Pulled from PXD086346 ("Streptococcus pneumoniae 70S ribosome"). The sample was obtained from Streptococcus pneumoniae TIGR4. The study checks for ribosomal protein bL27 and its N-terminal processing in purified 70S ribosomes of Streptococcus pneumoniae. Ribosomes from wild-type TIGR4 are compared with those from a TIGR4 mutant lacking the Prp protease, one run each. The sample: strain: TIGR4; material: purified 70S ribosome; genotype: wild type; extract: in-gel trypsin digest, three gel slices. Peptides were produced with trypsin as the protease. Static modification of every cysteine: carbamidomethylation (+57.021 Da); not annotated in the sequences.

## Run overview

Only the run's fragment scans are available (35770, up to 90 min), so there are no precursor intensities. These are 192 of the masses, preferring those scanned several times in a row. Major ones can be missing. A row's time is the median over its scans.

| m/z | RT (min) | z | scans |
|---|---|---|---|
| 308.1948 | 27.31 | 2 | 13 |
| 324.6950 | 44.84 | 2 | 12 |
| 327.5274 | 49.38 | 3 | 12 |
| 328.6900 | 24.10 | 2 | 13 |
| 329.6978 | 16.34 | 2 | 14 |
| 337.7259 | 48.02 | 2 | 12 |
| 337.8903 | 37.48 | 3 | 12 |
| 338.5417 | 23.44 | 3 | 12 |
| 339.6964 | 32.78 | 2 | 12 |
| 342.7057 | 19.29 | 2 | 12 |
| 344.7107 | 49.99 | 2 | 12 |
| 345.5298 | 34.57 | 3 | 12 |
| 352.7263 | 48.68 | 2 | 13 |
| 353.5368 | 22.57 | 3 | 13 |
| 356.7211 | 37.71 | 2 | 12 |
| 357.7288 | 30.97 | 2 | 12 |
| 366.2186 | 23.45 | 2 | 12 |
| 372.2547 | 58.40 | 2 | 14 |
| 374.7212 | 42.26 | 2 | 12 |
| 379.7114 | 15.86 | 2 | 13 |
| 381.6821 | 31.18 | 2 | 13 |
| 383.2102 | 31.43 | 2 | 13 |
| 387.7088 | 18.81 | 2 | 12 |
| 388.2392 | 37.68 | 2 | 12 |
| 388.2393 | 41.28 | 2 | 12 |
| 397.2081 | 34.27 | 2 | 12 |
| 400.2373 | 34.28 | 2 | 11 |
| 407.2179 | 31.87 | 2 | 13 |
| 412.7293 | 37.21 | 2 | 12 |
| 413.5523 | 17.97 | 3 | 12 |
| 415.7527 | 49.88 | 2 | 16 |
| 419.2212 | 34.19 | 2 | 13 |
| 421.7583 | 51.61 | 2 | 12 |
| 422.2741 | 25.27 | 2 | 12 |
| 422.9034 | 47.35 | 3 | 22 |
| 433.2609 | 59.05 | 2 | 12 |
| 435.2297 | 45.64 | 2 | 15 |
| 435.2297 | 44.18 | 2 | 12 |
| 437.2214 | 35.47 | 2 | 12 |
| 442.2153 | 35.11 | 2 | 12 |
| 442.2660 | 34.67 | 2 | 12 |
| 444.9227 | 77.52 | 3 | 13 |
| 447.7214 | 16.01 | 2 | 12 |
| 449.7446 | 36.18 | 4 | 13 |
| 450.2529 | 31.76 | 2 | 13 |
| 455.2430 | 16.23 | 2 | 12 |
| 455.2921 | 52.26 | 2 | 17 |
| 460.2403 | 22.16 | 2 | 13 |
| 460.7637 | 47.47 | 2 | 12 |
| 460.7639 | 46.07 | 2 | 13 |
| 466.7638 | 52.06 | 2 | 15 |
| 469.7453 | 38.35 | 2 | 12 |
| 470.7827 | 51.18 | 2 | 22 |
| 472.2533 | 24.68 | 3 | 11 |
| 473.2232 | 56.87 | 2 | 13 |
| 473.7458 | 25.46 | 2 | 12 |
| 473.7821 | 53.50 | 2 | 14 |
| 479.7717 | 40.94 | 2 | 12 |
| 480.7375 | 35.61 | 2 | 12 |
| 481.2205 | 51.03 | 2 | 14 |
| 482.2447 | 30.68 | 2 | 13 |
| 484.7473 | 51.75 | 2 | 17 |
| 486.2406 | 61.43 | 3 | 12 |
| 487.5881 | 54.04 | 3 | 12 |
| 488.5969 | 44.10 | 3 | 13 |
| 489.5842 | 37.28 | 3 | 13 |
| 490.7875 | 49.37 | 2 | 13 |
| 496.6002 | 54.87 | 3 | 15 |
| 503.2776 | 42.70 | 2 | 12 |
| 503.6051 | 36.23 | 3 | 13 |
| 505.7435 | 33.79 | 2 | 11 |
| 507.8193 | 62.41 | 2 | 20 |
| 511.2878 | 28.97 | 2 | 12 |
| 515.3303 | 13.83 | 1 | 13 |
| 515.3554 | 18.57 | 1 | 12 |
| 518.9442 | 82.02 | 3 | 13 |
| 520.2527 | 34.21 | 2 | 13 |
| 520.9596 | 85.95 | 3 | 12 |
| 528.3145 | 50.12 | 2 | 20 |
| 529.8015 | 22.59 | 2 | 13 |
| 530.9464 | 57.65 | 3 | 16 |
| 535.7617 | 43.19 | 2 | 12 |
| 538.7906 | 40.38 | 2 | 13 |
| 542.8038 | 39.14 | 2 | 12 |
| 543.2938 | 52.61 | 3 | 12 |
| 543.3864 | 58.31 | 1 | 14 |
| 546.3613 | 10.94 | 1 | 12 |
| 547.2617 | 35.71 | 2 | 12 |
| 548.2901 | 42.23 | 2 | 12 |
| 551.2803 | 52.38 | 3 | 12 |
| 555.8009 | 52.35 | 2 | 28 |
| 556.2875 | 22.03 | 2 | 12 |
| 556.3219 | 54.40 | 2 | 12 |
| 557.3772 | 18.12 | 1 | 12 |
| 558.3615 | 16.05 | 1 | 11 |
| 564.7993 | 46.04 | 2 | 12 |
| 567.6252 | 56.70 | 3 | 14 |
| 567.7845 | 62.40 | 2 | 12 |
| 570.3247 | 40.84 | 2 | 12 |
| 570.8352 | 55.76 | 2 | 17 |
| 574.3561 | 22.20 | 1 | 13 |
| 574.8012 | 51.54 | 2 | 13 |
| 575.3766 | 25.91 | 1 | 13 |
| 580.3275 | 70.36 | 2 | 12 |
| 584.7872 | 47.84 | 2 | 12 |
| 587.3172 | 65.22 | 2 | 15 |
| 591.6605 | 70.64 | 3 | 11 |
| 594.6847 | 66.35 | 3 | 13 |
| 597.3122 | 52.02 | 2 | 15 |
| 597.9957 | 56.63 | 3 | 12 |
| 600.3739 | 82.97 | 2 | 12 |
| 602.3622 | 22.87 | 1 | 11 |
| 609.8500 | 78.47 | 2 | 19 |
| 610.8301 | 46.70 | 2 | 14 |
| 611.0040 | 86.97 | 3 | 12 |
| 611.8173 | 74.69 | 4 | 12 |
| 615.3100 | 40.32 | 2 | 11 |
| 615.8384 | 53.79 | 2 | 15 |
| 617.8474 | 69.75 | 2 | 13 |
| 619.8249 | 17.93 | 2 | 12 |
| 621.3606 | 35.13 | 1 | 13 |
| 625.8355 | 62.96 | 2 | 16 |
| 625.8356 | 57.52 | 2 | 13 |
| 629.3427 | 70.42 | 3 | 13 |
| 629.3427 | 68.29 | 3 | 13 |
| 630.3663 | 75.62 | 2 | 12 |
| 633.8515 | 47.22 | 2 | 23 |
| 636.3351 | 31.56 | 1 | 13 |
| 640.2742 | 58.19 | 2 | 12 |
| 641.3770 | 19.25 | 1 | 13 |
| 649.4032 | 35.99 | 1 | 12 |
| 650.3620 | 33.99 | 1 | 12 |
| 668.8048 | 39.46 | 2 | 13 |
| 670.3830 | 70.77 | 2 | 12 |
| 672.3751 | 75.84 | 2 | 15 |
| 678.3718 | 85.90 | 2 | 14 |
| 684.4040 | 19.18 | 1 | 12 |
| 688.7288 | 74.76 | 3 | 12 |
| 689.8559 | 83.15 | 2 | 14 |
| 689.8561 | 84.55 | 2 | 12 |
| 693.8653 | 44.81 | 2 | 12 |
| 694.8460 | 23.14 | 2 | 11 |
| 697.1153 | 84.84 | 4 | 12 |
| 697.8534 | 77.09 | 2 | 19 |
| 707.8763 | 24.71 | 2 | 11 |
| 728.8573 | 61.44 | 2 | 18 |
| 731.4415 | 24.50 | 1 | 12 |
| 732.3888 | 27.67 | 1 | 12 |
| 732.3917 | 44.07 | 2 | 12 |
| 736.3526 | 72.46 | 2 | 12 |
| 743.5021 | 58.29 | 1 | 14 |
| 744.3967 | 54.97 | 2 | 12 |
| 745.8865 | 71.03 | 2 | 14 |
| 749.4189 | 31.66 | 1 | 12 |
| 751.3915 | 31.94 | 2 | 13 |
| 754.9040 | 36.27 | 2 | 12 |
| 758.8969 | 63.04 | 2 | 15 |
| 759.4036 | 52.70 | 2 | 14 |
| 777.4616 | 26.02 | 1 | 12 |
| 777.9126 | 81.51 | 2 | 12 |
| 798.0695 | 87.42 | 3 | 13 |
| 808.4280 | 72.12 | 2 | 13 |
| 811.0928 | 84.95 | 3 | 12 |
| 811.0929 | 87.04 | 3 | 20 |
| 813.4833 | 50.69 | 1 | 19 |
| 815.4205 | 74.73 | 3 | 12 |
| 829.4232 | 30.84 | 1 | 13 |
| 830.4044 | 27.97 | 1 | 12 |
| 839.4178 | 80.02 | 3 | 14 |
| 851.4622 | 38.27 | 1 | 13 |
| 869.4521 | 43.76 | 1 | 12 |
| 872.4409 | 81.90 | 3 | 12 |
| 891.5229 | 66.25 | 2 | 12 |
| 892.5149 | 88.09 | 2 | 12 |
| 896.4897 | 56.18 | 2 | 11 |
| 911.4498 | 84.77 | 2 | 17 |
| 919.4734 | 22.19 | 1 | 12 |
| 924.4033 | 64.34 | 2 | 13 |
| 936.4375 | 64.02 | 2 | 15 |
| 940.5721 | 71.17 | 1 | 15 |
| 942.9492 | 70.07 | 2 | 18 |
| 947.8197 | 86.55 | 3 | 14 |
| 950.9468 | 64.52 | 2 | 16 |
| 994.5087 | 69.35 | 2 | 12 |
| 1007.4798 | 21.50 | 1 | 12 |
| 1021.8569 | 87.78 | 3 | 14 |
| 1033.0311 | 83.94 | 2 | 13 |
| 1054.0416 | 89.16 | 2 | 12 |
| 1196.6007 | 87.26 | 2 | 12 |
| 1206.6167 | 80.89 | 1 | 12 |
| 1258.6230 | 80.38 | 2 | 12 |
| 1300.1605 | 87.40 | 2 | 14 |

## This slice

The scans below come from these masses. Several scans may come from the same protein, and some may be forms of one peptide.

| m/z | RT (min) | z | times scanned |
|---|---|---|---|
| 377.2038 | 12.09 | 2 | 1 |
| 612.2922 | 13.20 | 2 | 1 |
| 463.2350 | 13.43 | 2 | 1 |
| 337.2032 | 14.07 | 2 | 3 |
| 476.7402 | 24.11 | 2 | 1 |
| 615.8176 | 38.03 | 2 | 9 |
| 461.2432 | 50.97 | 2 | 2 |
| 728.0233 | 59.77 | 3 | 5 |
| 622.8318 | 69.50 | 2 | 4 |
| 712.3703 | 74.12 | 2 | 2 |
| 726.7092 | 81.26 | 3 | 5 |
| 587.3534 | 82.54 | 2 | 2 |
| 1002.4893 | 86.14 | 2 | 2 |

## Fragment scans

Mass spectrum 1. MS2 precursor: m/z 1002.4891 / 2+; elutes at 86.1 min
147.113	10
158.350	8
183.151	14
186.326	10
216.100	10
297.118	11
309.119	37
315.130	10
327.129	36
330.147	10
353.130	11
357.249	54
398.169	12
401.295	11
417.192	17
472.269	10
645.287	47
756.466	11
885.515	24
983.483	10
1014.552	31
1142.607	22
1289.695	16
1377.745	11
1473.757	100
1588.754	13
Ions assigned: 756.466 (y6), 885.515 (y7), 1014.552 (y8), 1142.607 (y9), 1289.695 (y10), 1473.757 (y12), 327.129 (b3-H2O), 398.169 (b4-H2O), 315.130 (int(QAD))
Best hit: ESQADPSFQEELNQLLR
Match probability: 90%
Source protein: Tryptophan synthase beta chain (trpB, Q97P32)

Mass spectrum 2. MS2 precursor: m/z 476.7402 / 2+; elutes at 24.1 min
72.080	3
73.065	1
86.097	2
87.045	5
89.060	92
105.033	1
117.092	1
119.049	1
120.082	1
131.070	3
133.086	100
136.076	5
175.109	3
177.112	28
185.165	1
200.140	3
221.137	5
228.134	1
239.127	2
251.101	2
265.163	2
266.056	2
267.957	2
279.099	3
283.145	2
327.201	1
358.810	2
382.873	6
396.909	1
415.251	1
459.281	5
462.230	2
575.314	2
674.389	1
Ions assigned: 462.230 (y4), 575.314 (y5), 674.389 (y6), 279.099 (b2), 251.101 (a2), 72.080 (V immonium), 86.097 (L/I immonium), 136.076 (Y immonium)
Best hit: YDVITADR
Match probability: 90%
Source protein: Protein translocase subunit SecA 1 (secA1, Q97PD6) (or a close relative)

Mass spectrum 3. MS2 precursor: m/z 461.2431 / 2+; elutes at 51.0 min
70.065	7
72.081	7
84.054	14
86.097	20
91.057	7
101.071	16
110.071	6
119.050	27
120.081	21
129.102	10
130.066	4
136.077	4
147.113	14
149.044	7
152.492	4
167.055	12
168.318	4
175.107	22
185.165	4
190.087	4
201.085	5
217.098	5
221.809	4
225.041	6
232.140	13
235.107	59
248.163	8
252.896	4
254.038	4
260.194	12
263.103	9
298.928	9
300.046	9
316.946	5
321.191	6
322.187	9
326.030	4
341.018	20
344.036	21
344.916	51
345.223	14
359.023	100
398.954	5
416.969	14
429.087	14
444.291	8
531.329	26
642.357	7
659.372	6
Ions assigned: 232.140 (y2), 345.223 (y3), 444.291 (y4), 531.329 (y5), 659.372 (y6), 263.103 (b2), 642.357 (y6-NH3), 321.191 (y6-H2O++), 235.107 (a2), 72.081 (V immonium), 86.097 (L/I immonium), 101.071 (Q immonium), 120.081 (F immonium)
Best hit: DFQSVIGR
Match probability: 99%
Source protein: Tryptophan synthase beta chain (trpB, Q97P32)

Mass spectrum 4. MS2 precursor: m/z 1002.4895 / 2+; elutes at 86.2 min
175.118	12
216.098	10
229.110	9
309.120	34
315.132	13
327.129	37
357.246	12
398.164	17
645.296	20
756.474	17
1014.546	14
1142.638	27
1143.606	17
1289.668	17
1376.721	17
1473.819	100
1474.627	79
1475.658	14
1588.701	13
Same precursor as scan 1 and at about the same time. Shared peaks include that scan's y6, y8 and y10.
Ions assigned: 175.118 (y1), 756.474 (y6), 1014.546 (y8), 1142.638 (y9), 1289.668 (y10), 1376.721 (y11), 1475.658 (b13), 327.129 (b3-H2O), 398.164 (b4-H2O), 315.132 (int(QAD))
Best hit: ESQADPSFQEELNQLLR
Match probability: 90%
Source protein: Tryptophan synthase beta chain (trpB, Q97P32)

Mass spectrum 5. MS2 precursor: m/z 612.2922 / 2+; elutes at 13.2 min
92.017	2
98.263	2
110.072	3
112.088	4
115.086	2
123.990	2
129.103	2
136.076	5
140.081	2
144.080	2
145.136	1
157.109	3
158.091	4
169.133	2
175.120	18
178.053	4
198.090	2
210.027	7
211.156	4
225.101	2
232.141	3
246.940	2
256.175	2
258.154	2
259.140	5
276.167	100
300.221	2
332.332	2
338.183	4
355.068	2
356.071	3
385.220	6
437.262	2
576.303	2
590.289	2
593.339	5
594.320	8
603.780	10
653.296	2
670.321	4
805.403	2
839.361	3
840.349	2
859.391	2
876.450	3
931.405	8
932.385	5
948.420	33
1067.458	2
Ions assigned: 175.120 (y1), 276.167 (y2), 839.361 (y7), 1067.458 (y9), 256.175 (b2), 385.220 (b3), 670.321 (b6), 948.420 (b8), 157.109 (y1-H2O), 158.091 (y1-NH3), 258.154 (y2-H2O), 259.140 (y2-NH3), 653.296 (b6-NH3), 931.405 (b8-NH3), 603.780 (prec-NH3++), 112.088 (R-NH3 immonium), 136.076 (Y immonium)
Best hit: RVEGNNYDTR
Match probability: 99%
Source protein: Protein translocase subunit SecA 1 (secA1, Q97PD6)

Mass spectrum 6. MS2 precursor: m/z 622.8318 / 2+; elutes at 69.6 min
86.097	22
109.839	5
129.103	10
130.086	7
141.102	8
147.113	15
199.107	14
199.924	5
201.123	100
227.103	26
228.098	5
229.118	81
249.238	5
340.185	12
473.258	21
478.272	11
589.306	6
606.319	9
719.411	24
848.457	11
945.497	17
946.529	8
Ions assigned: 147.113 (y1), 478.272 (y4), 606.319 (y5), 719.411 (y6), 848.457 (y7), 945.497 (y8), 473.258 (y8++), 229.118 (b2), 129.103 (y1-H2O), 130.086 (y1-NH3), 589.306 (y5-NH3), 201.123 (a2), 199.107 (int(PE-CO)), 227.103 (int(PE)), 340.185 (int(PEI)), 86.097 (L/I immonium)
Best hit: DLAPEIQAM(ox)IK
Match probability: 75%
Competing matches: DLAPEIQSMIK - 15%
The fragments do not clearly separate these candidates.

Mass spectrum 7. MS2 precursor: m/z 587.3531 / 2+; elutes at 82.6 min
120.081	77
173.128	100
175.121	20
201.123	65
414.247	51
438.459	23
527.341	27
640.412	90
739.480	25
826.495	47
Ions assigned: 175.121 (y1), 414.247 (y4), 640.412 (y6), 739.480 (y7), 201.123 (b2), 173.128 (a2), 120.081 (F immonium)
Best hit: SIFSVILPAAR
Match probability: 99%
Source protein: Phosphate transport system permease protein (pstC, A0A0H2USC9)

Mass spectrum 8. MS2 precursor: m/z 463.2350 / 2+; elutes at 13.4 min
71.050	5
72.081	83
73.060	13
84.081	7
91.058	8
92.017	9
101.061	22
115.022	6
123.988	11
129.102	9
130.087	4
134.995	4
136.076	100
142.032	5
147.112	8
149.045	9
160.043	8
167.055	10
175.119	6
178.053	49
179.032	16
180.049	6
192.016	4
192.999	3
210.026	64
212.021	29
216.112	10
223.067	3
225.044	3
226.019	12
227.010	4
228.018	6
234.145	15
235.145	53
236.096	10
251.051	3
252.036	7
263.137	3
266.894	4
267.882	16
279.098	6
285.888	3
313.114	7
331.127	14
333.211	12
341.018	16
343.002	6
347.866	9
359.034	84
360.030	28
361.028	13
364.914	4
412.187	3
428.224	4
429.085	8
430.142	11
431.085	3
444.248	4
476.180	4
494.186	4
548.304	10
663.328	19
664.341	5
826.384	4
Ions assigned: 147.112 (y1), 234.145 (y2), 333.211 (y3), 548.304 (y5), 663.328 (y6), 826.384 (y7), 263.137 (b2), 129.102 (y1-H2O), 130.087 (y1-NH3), 444.248 (y4-NH3), 235.145 (a2), 494.186 (int(YDSQ)), 72.081 (V immonium), 84.081 (K-NH3 immonium), 136.076 (Y immonium)
Best hit: VYDSQVSK
Match probability: 99%
Source protein: Protein translocase subunit SecA 1 (secA1, Q97PD6) (or a close relative)

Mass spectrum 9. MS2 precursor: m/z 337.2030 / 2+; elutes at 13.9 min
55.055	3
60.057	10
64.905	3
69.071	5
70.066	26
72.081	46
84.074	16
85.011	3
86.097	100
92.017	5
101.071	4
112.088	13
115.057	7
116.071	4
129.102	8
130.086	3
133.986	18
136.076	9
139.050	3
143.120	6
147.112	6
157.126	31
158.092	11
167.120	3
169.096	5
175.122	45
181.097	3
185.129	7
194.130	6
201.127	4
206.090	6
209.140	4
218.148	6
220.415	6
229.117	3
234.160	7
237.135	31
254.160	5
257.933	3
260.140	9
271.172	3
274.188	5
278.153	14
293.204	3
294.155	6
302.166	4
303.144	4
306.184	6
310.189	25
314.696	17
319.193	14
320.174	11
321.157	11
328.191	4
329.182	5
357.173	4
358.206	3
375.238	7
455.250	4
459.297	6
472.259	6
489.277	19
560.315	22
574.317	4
Ions assigned: 175.122 (y1), 274.188 (y2), 489.277 (y5), 560.315 (y6), 185.129 (b2), 158.092 (y1-NH3), 472.259 (y5-NH3), 167.120 (b2-H2O), 72.081 (V immonium), 86.097 (L/I immonium), 112.088 (R-NH3 immonium)
Best hit: LAGASVR
Match probability: 40%
Source protein: Acyltransferase family protein (GM535_11860, A0AAW9W8K5), if the peptide is right

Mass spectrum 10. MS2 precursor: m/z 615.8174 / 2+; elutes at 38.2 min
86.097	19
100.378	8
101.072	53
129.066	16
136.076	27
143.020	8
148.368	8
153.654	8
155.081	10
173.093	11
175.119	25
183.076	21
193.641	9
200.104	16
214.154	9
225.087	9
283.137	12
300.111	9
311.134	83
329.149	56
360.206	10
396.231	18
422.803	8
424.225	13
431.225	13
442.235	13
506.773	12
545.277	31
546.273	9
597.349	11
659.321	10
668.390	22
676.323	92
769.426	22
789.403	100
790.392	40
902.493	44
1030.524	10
Ions assigned: 175.119 (y1), 360.206 (y3), 545.277 (y5), 676.323 (y6), 789.403 (y7), 902.493 (y8), 329.149 (b3), 442.235 (b4), 183.076 (b2-H2O), 311.134 (b3-H2O), 424.225 (b4-H2O), 173.093 (a2), 129.066 (int(AG)), 200.104 (int(AQ)), 86.097 (L/I immonium), 101.072 (Q immonium)
Best hit: EAQIIMNAGQR
Match probability: 99%
Source protein: Protein translocase subunit SecA 1 (secA1, Q97PD6) (or a close relative)

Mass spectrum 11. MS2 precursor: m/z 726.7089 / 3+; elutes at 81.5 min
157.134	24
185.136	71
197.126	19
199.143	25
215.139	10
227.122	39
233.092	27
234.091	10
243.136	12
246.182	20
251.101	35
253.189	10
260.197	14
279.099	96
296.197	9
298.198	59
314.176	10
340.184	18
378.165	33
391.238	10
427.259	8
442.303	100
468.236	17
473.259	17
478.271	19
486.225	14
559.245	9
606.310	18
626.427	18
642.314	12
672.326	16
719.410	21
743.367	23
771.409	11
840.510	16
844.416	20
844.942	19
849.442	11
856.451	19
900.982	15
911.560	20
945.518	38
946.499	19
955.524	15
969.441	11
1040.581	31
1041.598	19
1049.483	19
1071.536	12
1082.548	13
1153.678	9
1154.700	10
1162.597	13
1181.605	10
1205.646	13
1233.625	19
Ions assigned: 260.197 (y2), 391.238 (y3), 478.271 (y4), 719.410 (y6), 945.518 (y8), 473.259 (y8++), 900.982 (y16++), 279.099 (b2), 378.165 (b3), 1049.483 (b9), 1162.597 (b10), 1233.625 (b11), 251.101 (a2)
Best hit: YDVITADRDLAPEIQSMIK
Match probability: 95%
Source protein: Protein translocase subunit SecA 1 (secA1, Q97PD6)
Likely also present: LALLEADVALPVVK/2 at m/z 725.95, with 246.182 (y2), 442.303 (y4), 626.427 (y6), 911.560 (y9), 1153.678 (y11)

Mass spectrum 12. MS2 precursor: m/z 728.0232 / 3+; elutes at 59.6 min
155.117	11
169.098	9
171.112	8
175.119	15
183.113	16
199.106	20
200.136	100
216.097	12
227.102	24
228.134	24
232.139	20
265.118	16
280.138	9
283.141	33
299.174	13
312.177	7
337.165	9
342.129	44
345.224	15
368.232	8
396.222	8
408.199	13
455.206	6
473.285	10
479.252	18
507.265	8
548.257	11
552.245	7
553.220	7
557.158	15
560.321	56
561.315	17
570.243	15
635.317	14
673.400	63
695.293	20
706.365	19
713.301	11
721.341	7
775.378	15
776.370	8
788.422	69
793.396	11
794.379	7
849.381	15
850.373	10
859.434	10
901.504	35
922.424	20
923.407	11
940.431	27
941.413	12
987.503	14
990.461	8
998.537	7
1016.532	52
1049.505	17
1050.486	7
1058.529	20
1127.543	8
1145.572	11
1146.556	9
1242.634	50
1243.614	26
Ions assigned: 175.119 (y1), 232.139 (y2), 345.224 (y3), 473.285 (y4), 560.321 (y5), 673.400 (y6), 788.422 (y7), 901.504 (y8), 1016.532 (y9), 1145.572 (y10), 1242.634 (y11), 228.134 (b2), 299.174 (b3), 507.265 (b5), 635.317 (b6), 706.365 (b7), 793.396 (b8), 940.431 (b9), 998.537 (y9-H2O), 775.378 (b8-H2O), 776.370 (b8-NH3), 922.424 (b9-H2O), 923.407 (b9-NH3), 200.136 (a2), 171.112 (int(IG)), 199.106 (int(PE-CO)), 216.097 (int(SQ)), 227.102 (int(PE)), 280.138 (int(AAH)), 342.129 (int(PED)), 408.199 (int(AAHQ)), 570.243 (int(PEDLD))
Best hit: NIAAHQASM(ox)PEDLDLSQIGR
Match probability: 99%
Source protein: Protein translocase subunit SecA 1 (secA1, Q97PD6)

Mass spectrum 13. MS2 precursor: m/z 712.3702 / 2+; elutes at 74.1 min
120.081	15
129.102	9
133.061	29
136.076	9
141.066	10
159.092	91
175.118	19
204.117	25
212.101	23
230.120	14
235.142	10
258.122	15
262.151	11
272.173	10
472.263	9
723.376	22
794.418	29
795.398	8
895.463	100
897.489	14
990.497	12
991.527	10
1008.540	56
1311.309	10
Ions assigned: 175.118 (y1), 262.151 (y2), 723.376 (y6), 794.418 (y7), 895.463 (y8), 1008.540 (y9), 991.527 (y9-NH3), 141.066 (b2-H2O), 212.101 (b3-H2O), 258.122 (int(AW)), 120.081 (F immonium), 159.092 (W immonium)
Best hit: GTAWLTASNFISR
Match probability: 99%
Source protein: Polysaccharide biosynthesis protein (SP_1529, A0A0H2UR31)

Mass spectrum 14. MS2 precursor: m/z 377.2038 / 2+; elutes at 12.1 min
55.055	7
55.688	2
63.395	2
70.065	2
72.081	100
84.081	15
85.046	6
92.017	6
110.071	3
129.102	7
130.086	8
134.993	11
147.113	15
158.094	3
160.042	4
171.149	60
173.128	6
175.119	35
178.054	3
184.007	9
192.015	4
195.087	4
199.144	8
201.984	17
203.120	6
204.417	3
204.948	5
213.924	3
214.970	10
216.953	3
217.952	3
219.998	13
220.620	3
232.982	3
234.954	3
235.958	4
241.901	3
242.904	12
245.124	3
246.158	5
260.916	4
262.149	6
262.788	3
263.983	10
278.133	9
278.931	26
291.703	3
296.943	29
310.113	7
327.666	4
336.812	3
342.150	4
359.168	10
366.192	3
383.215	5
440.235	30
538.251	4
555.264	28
Ions assigned: 175.119 (y1), 246.158 (y2), 383.215 (y3), 440.235 (y4), 220.620 (y4++), 555.264 (y5), 278.133 (y5++), 327.666 (y6++), 199.144 (b2), 158.094 (y1-NH3), 366.192 (y3-NH3), 171.149 (a2), 195.087 (int(GH)), 310.113 (int(DGH)), 72.081 (V immonium), 110.071 (H immonium)
Best hit: VVDGHAR
Match probability: 99%
Source protein: Protein translocase subunit SecA 1 (secA1, Q97PD6) (or a close relative)

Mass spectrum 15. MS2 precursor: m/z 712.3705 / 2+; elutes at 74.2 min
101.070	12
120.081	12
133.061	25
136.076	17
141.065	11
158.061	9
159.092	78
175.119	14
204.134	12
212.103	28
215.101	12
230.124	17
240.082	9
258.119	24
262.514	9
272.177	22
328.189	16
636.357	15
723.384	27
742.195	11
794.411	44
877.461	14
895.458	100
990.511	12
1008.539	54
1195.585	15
The same precursor as scan 13 and at about the same time. Shared peaks include scan 13's y1, y6, y7, y8 and y9.
Ions assigned: 175.119 (y1), 636.357 (y5), 723.384 (y6), 794.411 (y7), 895.458 (y8), 1008.539 (y9), 877.461 (y8-H2O), 141.065 (b2-H2O), 212.103 (b3-H2O), 120.081 (F immonium), 159.092 (W immonium)
Best hit: GTAWLTASNFISR
Match probability: 99%
Source protein: Polysaccharide biosynthesis protein (SP_1529, A0A0H2UR31)

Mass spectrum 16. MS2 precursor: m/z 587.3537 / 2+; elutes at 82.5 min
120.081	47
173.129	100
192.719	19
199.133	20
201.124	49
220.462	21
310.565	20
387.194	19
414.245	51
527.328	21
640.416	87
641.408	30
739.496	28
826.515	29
Same precursor as scan 7 and at about the same time. Shared peaks include that scan's b2, y4, y6 and y7.
Ions assigned: 414.245 (y4), 527.328 (y5), 640.416 (y6), 739.496 (y7), 826.515 (y8), 201.124 (b2), 173.129 (a2), 120.081 (F immonium)
Best hit: SIFSVILPAAR
Match probability: 99%
Source protein: Phosphate transport system permease protein (pstC, A0A0H2USC9)

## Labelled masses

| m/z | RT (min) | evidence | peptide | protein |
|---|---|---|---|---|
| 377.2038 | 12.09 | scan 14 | VVDGHAR | secA1 (or a close relative) |
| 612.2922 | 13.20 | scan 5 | RVEGNNYDTR | secA1 |
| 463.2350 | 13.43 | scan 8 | VYDSQVSK | secA1 (or a close relative) |
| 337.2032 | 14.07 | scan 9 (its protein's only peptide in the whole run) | LAGASVR (only a guess) | Acyltransferase family protein (A0AAW9W8K5), if the peptide is right (rests on one peptide) |
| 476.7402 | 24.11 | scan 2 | YDVITADR | secA1 (or a close relative) |
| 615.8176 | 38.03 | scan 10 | EAQIIMNAGQR | secA1 (or a close relative) |
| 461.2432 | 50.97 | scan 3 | DFQSVIGR | trpB |
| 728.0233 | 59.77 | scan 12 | NIAAHQASM(ox)PEDLDLSQIGR | secA1 |
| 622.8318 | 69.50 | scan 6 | DLAPEIQAM(ox)IK (uncertain) | - |
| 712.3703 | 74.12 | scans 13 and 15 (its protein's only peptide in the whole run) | GTAWLTASNFISR | Polysaccharide biosynthesis protein (A0A0H2UR31) (rests on one peptide) |
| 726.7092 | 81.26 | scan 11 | YDVITADRDLAPEIQSMIK | secA1 |
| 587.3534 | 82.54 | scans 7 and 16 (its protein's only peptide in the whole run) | SIFSVILPAAR | pstC (rests on one peptide) |
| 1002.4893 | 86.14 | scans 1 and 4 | ESQADPSFQEELNQLLR | trpB |

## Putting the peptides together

- Scans 1, 3 and 4: 2 peptides of Tryptophan synthase beta chain (trpB, Q97P32). These scans cover residues 37-53 and 207-214 of its 407 residues.
- Scans 2, 5, 8, 10, 11, 12 and 14: 7 peptides of Protein translocase subunit SecA 1 (secA1, Q97PD6). These scans cover residues 468-478, 584-593, 615-633, 639-645, 693-700 and 798-817 of its 837 residues. 4 of the peptides could also come from a close relative.